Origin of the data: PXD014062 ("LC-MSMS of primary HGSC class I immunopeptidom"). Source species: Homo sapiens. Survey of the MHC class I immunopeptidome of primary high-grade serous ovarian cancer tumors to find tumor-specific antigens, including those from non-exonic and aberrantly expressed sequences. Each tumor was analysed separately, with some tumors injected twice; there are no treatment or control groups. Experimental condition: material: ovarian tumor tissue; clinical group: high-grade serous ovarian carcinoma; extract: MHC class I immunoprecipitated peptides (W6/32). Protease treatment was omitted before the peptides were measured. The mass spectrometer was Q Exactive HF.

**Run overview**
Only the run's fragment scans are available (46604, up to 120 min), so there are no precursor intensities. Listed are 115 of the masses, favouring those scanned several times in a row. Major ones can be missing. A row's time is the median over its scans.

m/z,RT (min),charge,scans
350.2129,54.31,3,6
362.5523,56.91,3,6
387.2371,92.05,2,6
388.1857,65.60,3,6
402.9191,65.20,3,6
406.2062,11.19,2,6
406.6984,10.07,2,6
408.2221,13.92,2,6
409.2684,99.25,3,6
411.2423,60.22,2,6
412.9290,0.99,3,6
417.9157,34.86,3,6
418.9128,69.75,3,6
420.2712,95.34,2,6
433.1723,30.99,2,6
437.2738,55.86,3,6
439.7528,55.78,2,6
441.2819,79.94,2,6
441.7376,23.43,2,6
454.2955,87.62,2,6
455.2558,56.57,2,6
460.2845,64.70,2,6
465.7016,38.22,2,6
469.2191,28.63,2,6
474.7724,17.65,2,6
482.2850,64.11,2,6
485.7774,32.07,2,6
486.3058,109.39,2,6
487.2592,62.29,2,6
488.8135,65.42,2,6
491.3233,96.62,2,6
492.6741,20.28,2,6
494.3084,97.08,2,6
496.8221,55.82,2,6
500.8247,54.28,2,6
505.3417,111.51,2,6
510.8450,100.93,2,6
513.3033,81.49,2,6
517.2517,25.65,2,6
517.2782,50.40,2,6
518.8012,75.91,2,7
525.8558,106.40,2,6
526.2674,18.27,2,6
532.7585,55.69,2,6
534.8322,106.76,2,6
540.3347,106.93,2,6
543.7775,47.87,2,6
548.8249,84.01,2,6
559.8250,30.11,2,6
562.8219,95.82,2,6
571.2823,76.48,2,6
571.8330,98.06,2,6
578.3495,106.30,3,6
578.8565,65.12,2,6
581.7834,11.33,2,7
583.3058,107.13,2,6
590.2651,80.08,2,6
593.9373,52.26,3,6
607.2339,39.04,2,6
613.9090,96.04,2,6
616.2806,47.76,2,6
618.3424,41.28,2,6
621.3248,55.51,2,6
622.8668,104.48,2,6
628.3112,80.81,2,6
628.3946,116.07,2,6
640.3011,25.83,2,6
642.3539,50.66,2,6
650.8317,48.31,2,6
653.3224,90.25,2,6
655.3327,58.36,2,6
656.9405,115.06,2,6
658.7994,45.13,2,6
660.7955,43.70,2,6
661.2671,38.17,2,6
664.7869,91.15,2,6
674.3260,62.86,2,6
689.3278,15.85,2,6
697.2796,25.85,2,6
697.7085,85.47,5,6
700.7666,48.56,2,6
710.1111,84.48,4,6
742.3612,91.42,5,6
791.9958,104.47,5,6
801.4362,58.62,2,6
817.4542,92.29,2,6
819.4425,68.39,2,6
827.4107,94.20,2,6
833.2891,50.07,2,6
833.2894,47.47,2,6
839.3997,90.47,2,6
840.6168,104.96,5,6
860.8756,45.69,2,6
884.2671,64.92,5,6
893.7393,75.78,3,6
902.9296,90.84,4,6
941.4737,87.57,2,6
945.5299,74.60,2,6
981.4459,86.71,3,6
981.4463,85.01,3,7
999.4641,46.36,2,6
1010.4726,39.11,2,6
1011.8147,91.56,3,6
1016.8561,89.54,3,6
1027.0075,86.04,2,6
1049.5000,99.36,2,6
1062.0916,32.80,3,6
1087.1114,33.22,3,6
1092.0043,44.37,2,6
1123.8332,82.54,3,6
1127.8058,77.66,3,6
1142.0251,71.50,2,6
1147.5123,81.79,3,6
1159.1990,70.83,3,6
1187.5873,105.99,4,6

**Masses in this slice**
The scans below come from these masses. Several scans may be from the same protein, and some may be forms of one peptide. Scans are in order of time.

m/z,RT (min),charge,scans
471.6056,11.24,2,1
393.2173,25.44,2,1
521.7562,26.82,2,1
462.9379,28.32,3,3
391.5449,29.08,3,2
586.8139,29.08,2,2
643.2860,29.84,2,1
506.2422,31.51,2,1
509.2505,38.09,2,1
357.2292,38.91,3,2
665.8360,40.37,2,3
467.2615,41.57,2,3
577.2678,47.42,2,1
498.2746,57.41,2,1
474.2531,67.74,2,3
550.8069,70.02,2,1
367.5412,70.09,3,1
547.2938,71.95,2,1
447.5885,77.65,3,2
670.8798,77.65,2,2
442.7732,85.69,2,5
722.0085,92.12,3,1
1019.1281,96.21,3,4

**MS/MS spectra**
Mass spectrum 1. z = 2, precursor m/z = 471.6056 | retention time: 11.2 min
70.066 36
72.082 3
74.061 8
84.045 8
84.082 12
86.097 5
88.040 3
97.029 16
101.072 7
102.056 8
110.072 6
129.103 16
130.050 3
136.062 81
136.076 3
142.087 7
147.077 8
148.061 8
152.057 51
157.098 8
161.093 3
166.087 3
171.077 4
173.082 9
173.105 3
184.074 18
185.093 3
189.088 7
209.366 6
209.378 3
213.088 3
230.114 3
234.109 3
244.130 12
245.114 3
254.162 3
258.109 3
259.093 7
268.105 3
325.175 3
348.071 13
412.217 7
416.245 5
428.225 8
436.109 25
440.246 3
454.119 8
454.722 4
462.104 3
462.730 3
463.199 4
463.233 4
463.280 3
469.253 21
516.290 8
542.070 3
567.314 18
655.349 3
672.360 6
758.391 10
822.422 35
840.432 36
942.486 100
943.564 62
Hits: unassigned

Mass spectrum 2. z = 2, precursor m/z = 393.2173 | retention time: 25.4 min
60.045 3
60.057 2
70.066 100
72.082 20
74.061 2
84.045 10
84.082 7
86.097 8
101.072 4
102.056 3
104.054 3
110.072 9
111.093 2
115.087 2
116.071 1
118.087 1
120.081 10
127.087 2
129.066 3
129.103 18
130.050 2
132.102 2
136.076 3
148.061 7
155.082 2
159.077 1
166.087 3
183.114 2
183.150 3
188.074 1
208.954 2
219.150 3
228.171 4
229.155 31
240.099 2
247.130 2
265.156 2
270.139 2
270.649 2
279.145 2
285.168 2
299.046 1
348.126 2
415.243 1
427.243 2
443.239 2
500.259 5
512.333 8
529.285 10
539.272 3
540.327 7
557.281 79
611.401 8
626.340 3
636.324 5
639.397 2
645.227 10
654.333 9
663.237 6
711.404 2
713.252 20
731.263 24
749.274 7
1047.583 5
Hits: {"GARASGGPL": "good, 95%"}
Annotated peaks:
mz,ion
60.045,immonium S
70.066,immonium P
86.097,immonium L/I
101.072,a2
127.087,int. GP-28
129.066,b2
132.102,y1
155.082,int. GP
159.077,int. AS
229.155,y2
270.139,b7-18(2+)
279.145,b7(2+)
285.168,b3
415.243,a5
443.239,b5
500.259,b6
529.285,a7
539.272,b7-18
557.281,b7
626.340,a8
636.324,b8-18
654.333,b8

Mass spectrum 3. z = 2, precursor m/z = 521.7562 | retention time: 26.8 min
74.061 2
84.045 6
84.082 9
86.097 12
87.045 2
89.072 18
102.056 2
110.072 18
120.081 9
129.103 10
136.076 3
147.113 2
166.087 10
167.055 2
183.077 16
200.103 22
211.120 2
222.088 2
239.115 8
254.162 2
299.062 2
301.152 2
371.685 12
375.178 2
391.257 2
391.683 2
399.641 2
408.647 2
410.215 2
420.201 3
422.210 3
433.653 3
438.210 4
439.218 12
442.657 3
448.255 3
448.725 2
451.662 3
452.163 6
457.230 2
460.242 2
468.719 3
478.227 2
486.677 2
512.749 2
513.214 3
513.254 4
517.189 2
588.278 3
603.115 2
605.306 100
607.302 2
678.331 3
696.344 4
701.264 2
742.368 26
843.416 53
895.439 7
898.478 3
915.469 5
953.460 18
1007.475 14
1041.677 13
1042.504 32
Hits: {"AQTHPRADF": "good, 95%"}
Annotated peaks:
mz,ion
74.061,immonium T
84.045,immonium Q-17
110.072,immonium H
120.081,immonium F
166.087,y1
183.077,b2-17
200.103,b2
211.120,int. TH-28
239.115,int. TH
254.162,int. PR
301.152,b3
371.685,y6(2+)
410.215,a4
420.201,b4-18
422.210,y7(2+)
438.210,b4
439.218,b8(2+)
512.749,precursor-18(2+)
588.278,y5-17
605.306,y5
742.368,y6
843.416,y7
953.460,y8-18
1042.504,precursor

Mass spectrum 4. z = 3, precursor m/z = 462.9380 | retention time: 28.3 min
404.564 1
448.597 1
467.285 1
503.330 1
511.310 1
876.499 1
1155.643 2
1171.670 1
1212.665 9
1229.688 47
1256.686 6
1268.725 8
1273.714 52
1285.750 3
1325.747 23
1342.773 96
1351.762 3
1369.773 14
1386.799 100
Hits: {"TPRRPFEKSRL": "good, 90%"}
Annotated peaks:
mz,ion
503.330,y4
511.310,b4
876.499,y7
1171.670,y9-17
1268.725,y10-17
1285.750,y10
1386.799,precursor

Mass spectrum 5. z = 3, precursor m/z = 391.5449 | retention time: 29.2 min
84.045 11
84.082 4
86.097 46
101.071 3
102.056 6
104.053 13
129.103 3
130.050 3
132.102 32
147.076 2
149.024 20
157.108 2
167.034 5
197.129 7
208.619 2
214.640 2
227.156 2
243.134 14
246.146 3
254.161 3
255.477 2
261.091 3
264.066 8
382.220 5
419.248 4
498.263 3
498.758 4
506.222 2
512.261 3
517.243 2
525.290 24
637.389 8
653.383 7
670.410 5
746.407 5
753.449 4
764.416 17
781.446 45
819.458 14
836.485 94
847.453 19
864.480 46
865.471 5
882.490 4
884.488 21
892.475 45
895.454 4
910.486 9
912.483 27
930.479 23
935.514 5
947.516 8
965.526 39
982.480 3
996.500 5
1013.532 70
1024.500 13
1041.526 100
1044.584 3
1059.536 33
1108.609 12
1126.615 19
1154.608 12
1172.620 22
Hits: {"RPRDKQMEL": "firm, 99%"}
Annotated peaks:
mz,ion
84.045,immonium E-18
84.082,immonium K-17
86.097,immonium L/I
101.071,immonium Q
102.056,immonium E
104.053,immonium M
132.102,y1
243.134,y2-18
254.161,b2
382.220,b6-18(2+)
512.261,b8-18(2+)
517.243,int. KQME
525.290,b4
653.383,b5
753.449,a6
764.416,b6-17
781.446,b6
884.488,a7
895.454,b7-17
912.483,b7
1013.532,a8
1024.500,b8-17
1041.526,b8
1172.620,precursor

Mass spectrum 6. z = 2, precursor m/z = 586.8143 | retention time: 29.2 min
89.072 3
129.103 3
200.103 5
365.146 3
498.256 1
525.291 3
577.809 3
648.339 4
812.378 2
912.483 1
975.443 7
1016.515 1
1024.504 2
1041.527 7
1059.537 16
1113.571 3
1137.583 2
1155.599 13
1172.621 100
Same neutral mass as scan 5, at another charge and at about the same time. The peaks in common include scan 5's b4, b7 and b8.
Hits: {"RPRDKQMEL": "good, 90%"}
Annotated peaks:
mz,ion
525.291,b4
577.809,precursor-18(2+)
648.339,y5
912.483,b7
1016.515,y8
1024.504,b8-17
1041.527,b8
1172.621,precursor

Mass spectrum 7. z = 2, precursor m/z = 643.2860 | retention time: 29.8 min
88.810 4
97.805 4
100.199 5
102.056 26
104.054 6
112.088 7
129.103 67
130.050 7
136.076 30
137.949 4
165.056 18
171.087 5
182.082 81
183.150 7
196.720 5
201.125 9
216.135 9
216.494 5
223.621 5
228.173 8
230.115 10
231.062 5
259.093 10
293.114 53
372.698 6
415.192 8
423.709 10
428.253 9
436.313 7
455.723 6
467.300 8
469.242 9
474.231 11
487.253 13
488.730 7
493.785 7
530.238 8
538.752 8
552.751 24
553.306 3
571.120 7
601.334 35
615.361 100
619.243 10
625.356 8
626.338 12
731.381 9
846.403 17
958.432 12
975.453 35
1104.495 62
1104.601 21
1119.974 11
Hits: {"KVKEMDDEEY": "firm, 99%"}
Annotated peaks:
mz,ion
102.056,immonium E
104.054,immonium M
136.076,immonium Y
182.082,y1
228.173,b2
231.062,int. DD
259.093,int. EE
293.114,y2-18
415.192,b7-17(2+)
423.709,b7(2+)
467.300,b4-18
552.751,b9(2+)
731.381,b6
846.403,b7
958.432,b8-17
975.453,b8
1104.495,b9

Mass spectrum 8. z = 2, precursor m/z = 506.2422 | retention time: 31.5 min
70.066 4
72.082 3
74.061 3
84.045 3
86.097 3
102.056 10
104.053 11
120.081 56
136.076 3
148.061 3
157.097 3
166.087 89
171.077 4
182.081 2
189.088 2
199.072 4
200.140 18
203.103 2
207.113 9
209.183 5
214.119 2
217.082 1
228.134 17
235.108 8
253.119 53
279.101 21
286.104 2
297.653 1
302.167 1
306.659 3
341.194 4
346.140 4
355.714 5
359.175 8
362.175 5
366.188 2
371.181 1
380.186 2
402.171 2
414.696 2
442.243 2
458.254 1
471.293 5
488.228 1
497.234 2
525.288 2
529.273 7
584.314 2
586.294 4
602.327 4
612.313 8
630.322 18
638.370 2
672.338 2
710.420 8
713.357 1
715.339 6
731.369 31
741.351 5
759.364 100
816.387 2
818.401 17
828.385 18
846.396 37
Hits: {"SPRTSTESF": "firm, 99%"}
Annotated peaks:
mz,ion
70.066,immonium P
74.061,immonium T
84.045,immonium E-18
102.056,immonium E
120.081,immonium F
157.097,a2
166.087,y1
171.077,int. TS-18
189.088,int. TS
199.072,int. ES-18
217.082,int. ES
235.108,y2-18
253.119,y2
306.659,b6-18(2+)
341.194,b3
371.181,b7-18(2+)
380.186,b7(2+)
414.696,b8-18(2+)
442.243,b4
497.234,precursor-18(2+)
529.273,b5
602.327,a6
612.313,b6-18
630.322,b6
731.369,a7
741.351,b7-18
759.364,b7
818.401,a8
828.385,b8-18
846.396,b8

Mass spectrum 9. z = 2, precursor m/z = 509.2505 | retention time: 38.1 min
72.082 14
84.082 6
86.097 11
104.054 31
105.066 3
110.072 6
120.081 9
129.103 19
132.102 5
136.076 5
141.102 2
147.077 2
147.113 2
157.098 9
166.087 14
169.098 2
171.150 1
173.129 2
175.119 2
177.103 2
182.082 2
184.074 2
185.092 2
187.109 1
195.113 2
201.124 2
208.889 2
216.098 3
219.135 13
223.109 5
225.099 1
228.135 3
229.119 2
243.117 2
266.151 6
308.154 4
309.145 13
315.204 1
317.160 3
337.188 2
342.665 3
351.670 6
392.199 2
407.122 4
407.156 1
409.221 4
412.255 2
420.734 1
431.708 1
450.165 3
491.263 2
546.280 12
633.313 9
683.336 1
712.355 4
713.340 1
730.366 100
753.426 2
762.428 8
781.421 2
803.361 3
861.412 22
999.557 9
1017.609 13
Hits: {"GVMPSHFSR": "firm, 99%"}
Annotated peaks:
mz,ion
72.082,immonium V
104.054,immonium M
110.072,immonium H
120.081,immonium F
129.103,a2
157.098,b2
175.119,y1
185.092,int. PS
225.099,int. SH
308.154,y5-18(2+)
317.160,y5(2+)
409.221,y3
546.280,y4
633.313,y5
712.355,y6-18
713.340,y6-17
730.366,y6
861.412,y7

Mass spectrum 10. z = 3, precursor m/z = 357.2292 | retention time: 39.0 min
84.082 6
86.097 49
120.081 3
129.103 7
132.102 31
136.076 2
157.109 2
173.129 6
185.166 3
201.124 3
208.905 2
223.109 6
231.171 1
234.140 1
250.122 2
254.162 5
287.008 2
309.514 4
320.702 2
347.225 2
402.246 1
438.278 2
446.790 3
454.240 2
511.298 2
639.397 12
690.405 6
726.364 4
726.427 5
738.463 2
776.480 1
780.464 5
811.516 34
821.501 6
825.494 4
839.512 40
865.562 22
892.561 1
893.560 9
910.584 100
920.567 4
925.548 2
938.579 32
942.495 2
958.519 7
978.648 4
Hits: {"RPKEKSLVL": "firm, 99%"}
Annotated peaks:
mz,ion
84.082,immonium K-17
86.097,immonium L/I
132.102,y1
173.129,int. SL-28
201.124,int. SL
231.171,y2
254.162,b2
511.298,b4
639.397,b5
726.427,b6
811.516,a7
821.501,b7-18
839.512,b7
910.584,a8
920.567,b8-18
938.579,b8

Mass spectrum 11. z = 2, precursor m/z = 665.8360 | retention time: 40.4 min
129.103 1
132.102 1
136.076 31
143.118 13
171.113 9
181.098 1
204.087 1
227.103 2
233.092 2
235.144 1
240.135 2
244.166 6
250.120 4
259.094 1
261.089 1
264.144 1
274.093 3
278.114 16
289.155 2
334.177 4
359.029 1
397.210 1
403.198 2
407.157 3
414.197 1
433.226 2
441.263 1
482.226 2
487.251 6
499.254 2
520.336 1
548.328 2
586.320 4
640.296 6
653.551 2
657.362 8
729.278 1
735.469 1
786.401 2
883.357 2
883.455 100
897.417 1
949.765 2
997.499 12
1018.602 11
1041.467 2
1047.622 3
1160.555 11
Hits: {"AVYNPEAVNEPK": "firm, 99%"}
Annotated peaks:
mz,ion
129.103,y1-18
136.076,immonium Y
143.118,a2
171.113,b2
227.103,int. PE
244.166,y2
250.120,int. YN-28
278.114,int. YN
334.177,b3
397.210,int. PEAV
414.197,int. EAVN
433.226,y8-18(2+)
487.251,y4
499.254,y9(2+)
586.320,y5
640.296,int. PEAVNE
657.362,y6
786.401,y7
883.455,y8
997.499,y9
1160.555,y10

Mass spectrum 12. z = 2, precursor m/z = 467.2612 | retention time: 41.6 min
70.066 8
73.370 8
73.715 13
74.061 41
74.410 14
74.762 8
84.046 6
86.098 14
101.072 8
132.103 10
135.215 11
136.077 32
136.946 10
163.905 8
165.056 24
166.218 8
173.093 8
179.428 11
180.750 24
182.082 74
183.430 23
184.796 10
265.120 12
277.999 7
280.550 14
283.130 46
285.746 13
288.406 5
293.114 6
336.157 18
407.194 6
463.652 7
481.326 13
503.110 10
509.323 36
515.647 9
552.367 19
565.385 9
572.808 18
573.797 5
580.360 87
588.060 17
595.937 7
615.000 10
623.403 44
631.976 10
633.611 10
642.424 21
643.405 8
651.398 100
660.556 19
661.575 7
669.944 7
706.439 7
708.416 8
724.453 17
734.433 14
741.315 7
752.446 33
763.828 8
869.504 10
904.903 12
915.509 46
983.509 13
Hits: {"RVGPVAATY": "firm, 99%"}
Annotated peaks:
mz,ion
70.066,immonium P
74.061,immonium T
136.077,immonium Y
173.093,int. AT
182.082,y1
265.120,y2-18
283.130,y2
336.157,y3-18
407.194,y4-18
481.326,a5
509.323,b5
552.367,a6
580.360,b6
623.403,a7
651.398,b7
724.453,a8
734.433,b8-18
752.446,b8

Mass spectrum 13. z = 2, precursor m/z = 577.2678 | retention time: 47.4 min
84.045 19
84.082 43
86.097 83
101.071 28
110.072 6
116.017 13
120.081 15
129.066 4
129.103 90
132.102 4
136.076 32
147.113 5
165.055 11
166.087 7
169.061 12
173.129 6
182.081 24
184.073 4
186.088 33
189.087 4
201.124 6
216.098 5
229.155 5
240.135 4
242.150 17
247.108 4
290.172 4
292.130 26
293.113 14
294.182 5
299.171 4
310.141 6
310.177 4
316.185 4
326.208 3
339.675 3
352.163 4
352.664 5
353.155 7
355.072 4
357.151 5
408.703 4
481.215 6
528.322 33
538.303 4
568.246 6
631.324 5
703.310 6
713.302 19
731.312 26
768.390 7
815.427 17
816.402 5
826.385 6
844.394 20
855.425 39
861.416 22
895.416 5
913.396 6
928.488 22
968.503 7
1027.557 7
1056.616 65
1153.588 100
Hits: {"SQHQSYIQY": "firm, 99%"}
Annotated peaks:
mz,ion
84.045,immonium Q-17
86.097,immonium L/I
101.071,immonium Q
110.072,immonium H
136.076,immonium Y
182.081,y1
216.098,b2
292.130,y2-18
293.113,y2-17
310.141,y2
353.155,b3
357.151,b6-18(2+)
481.215,b4
568.246,b5
703.310,a6
713.302,b6-18
731.312,b6
816.402,a7
826.385,b7-18
844.394,b7

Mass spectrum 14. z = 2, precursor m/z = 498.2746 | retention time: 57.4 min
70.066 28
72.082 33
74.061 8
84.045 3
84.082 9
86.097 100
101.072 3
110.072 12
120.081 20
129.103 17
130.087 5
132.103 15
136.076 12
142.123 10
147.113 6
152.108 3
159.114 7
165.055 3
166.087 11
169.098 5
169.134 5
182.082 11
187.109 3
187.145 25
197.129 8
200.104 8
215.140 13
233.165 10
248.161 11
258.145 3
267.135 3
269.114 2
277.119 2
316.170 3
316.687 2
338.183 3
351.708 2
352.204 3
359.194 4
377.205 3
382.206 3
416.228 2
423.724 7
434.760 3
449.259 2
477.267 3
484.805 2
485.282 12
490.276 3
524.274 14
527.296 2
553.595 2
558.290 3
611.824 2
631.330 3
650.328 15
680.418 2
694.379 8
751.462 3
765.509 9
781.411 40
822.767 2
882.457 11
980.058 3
Hits: {"LTSGIFETK": "firm, 99%"}
Annotated peaks:
mz,ion
74.061,immonium T
84.045,immonium E-18
84.082,immonium K-17
86.097,immonium L/I
120.081,immonium F
129.103,y1-18
130.087,y1-17
147.113,y1
187.145,a2
197.129,b2-18
215.140,b2
248.161,y2
258.145,int. SGI
277.119,int. FE
359.194,b4
377.205,y3
382.206,y7-18(2+)
524.274,y4
694.379,y6
781.411,y7
882.457,y8

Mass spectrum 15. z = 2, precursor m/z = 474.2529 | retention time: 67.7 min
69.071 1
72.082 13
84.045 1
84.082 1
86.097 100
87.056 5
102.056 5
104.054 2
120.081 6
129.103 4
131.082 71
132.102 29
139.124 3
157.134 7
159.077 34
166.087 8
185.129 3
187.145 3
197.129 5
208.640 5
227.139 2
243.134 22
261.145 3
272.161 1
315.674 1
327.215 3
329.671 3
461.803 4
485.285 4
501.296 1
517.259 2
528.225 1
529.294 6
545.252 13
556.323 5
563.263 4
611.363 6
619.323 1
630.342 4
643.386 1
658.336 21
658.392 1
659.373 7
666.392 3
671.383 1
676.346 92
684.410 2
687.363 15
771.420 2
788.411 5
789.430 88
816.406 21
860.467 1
Hits: {"SAIGRAMEL": "firm, 99%"}
Annotated peaks:
mz,ion
84.045,immonium E-18
86.097,immonium L/I
102.056,immonium E
104.054,immonium M
131.082,a2
132.102,y1
157.134,int. AI-28
159.077,b2
185.129,int. AI
243.134,y2-18
261.145,y2
272.161,b3
327.215,int. IGR
329.671,y6-18(2+)
485.285,b5
556.323,b6
619.323,y5
658.336,y6-18
676.346,y6
687.363,b7
771.420,y7-18
788.411,a8
789.430,y7
816.406,b8
860.467,y8

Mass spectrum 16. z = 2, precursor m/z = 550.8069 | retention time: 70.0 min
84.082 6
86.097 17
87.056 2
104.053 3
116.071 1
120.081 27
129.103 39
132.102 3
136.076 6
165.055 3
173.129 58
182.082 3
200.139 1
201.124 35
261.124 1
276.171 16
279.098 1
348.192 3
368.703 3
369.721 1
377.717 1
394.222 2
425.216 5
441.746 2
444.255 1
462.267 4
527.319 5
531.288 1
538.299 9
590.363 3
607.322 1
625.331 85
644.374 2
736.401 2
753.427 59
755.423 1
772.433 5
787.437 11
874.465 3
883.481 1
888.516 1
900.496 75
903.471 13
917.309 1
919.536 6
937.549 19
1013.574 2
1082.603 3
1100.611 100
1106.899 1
Hits: {"SLFKSLSRY": "firm, 99%"}
Annotated peaks:
mz,ion
84.082,immonium K-17
86.097,immonium L/I
120.081,immonium F
136.076,immonium Y
173.129,a2
182.082,y1
201.124,b2
276.171,int. FK
348.192,b3
368.703,y6-17(2+)
425.216,y3
441.746,y7-18(2+)
444.255,int. SLSR
538.299,y4
607.322,y5-18
625.331,y5
736.401,y6-17
753.427,y6
900.496,y7
919.536,b8
1013.574,y8
1100.611,precursor

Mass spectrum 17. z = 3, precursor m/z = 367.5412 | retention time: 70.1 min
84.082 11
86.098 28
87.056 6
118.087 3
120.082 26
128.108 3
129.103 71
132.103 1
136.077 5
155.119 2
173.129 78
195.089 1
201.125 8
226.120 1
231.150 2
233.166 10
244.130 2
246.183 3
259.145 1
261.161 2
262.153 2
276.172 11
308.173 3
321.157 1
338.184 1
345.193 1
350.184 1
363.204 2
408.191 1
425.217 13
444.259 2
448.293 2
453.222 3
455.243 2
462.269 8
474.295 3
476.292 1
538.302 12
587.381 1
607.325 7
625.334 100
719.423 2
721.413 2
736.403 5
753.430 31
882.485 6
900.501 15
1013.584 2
The same neutral mass as scan 16, at another charge and at about the same time. Shared peaks include scan 16's b2, y3, y4, y5, y6, y7 and y8.
Hits: {"SLFKSLSRY": "firm, 99%"}
Annotated peaks:
mz,ion
84.082,immonium K-17
86.098,immonium L/I
120.082,immonium F
136.077,immonium Y
173.129,a2
201.125,b2
233.166,int. LF-28
261.161,int. LF
276.172,int. FK
321.157,y2-17
338.184,y2
345.193,int. FKS-18
363.204,int. FKS
408.191,y3-17
425.217,y3
444.259,int. SLSR
448.293,a4
476.292,b4
538.302,y4
607.325,y5-18
625.334,y5
736.403,y6-17
753.430,y6
882.485,y7-18
900.501,y7
1013.584,y8

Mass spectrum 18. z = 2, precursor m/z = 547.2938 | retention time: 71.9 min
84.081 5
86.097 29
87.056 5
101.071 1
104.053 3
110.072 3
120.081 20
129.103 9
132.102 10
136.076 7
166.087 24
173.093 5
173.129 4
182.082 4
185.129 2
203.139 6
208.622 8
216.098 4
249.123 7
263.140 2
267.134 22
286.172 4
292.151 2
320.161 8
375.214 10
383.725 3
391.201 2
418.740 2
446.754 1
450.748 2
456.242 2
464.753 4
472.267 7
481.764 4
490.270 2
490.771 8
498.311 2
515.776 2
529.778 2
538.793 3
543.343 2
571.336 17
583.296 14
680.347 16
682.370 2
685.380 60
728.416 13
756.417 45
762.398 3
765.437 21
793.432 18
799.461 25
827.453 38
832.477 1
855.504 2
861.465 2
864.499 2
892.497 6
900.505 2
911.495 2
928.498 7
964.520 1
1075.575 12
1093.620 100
Hits: {"RAFPVNAATF": "firm, 99%"}
Annotated peaks:
mz,ion
87.056,immonium N
120.081,immonium F
166.087,y1
173.093,int. AT
249.123,y2-18
267.134,y2
286.172,b5(2+)
320.161,y3-18
375.214,b3
391.201,y4-18
456.242,b9-17(2+)
464.753,b9(2+)
472.267,b4
543.343,a5
571.336,b5
685.380,b6
756.417,b7
799.461,a8
827.453,b8
900.505,a9
928.498,b9

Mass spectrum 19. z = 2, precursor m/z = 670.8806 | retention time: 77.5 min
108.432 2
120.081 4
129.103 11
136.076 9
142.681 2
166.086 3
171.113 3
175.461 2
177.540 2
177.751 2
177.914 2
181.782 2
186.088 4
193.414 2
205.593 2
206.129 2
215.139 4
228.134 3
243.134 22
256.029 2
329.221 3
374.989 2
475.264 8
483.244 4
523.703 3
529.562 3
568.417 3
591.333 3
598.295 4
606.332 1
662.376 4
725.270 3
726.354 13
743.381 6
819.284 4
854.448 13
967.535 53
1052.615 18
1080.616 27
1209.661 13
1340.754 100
Hits: {"SPRGEAQKLLEL": "firm, 99%"}
Annotated peaks:
mz,ion
243.134,y2-18
475.264,b9-18(2+)
598.295,b6
726.354,b7
854.448,b8
967.535,b9
1080.616,b10
1209.661,b11
1340.754,precursor

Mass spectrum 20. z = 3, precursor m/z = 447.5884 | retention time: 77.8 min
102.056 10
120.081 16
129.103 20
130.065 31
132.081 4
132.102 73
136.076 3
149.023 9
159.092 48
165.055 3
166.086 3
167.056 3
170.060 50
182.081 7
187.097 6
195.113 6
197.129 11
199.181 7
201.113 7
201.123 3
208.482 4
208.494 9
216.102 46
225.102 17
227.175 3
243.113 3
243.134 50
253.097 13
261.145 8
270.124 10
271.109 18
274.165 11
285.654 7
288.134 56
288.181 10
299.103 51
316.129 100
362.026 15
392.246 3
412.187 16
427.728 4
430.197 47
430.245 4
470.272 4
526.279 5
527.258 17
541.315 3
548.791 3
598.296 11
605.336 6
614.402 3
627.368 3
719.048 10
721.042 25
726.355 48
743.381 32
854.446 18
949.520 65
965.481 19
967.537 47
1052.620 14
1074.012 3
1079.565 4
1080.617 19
The same neutral mass as scan 19, at another charge and at about the same time. Recurring here: that scan's b6, b7, b8, b9 and b10.
Hits: {"SPRGEAQKLLEL": "firm, 99%"}
Annotated peaks:
mz,ion
102.056,immonium E
132.102,y1
243.134,y2-18
261.145,y2
427.728,b8(2+)
527.258,b5
598.296,b6
605.336,b11(2+)
627.368,y11(2+)
726.355,b7
854.446,b8
949.520,b9-18
967.537,b9
1052.620,a10
1080.617,b10

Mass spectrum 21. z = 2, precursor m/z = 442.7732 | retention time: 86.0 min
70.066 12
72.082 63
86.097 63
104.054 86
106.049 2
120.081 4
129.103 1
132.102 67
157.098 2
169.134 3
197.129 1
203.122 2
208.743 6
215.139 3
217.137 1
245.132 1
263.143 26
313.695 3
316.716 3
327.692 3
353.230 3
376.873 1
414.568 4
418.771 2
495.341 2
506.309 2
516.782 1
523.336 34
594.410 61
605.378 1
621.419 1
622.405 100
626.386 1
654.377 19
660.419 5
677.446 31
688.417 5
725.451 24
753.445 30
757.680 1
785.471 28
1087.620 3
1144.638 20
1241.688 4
Hits: {"VPRLGVML": "firm, 99%"}
Annotated peaks:
mz,ion
70.066,immonium P
72.082,immonium V
86.097,immonium L/I
104.054,immonium M
129.103,int. GV-28
132.102,y1
157.098,int. GV
169.134,a2
197.129,b2
245.132,y2-18
263.143,y2
353.230,b3
495.341,a5
506.309,b5-17
523.336,b5
594.410,a6
605.378,b6-17
622.405,b6
654.377,int. PRLGVM
688.417,y6
725.451,a7
753.445,b7
785.471,y7

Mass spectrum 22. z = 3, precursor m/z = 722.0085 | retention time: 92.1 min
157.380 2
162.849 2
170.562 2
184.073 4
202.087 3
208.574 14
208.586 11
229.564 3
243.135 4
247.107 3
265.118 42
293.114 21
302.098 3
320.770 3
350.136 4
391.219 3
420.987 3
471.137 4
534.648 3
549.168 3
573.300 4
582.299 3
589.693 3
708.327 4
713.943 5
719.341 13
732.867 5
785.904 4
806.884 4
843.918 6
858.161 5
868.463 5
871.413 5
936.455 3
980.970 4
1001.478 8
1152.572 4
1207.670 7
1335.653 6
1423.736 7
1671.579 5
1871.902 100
Hits: {"YEGEDFSETLTRAKFEEL": "good, 90%"}
Annotated peaks:
mz,ion
243.135,y2-18
265.118,a2
293.114,b2
302.098,int. GED
350.136,b3
785.904,y13(2+)
936.455,y16(2+)
1207.670,y10
1423.736,y12
1871.902,y16

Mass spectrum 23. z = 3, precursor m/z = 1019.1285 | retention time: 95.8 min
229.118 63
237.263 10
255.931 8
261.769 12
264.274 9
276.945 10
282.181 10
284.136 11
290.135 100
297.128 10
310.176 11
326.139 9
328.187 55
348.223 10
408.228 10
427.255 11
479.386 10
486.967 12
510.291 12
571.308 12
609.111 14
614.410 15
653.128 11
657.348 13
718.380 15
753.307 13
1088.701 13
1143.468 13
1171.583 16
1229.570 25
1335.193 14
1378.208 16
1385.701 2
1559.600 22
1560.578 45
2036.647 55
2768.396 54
Hits: unassigned

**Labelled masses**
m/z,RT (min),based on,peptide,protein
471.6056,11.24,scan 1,unlabelled,-
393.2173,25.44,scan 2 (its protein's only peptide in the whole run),GARASGGPL,BRI3BP (rests on one peptide)
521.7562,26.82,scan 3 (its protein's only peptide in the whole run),AQTHPRADF,STC1 (rests on one peptide)
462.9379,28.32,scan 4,TPRRPFEKSRL,RPS9
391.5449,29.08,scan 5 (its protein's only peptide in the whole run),RPRDKQMEL,HTATIP2 (rests on one peptide)
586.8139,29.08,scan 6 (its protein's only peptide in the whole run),RPRDKQMEL,HTATIP2 (rests on one peptide)
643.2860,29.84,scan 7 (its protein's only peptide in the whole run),KVKEMDDEEY,PICK1 (rests on one peptide)
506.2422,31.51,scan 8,SPRTSTESF,ARHGEF12
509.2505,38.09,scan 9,GVMPSHFSR,RPS19
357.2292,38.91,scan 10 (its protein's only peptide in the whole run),RPKEKSLVL,IRF7 (rests on one peptide)
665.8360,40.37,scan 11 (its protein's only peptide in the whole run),AVYNPEAVNEPK,PPP1R8 (rests on one peptide)
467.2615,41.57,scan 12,RVGPVAATY,ISYNA1
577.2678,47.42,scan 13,SQHQSYIQY,ZNF608
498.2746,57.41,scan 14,LTSGIFETK,GNAS
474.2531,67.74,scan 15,SAIGRAMEL,ARHGEF12
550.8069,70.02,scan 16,SLFKSLSRY,CLTC
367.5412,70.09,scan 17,SLFKSLSRY,CLTC
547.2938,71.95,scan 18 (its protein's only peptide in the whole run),RAFPVNAATF,SLC25A29 (rests on one peptide)
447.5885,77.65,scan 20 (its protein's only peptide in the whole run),SPRGEAQKLLEL,SPEN (rests on one peptide)
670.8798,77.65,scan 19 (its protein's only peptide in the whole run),SPRGEAQKLLEL,SPEN (rests on one peptide)
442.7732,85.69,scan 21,VPRLGVML,ISYNA1
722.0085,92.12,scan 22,YEGEDFSETLTRAKFEEL,HSPA5
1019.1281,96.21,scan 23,unlabelled,-

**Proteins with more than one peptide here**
- Scans 8 and 15: 2 peptides of Rho guanine nucleotide exchange factor 12 (ARHGEF12, Q9NZN5). These scans cover residues 613-621 and 1327-1335 of its 1544 residues.
- Scans 12 and 21: 2 peptides of Inositol-3-phosphate synthase 1 (ISYNA1, Q9NPH2). These scans cover residues 56-63 and 517-525 of its 558 residues.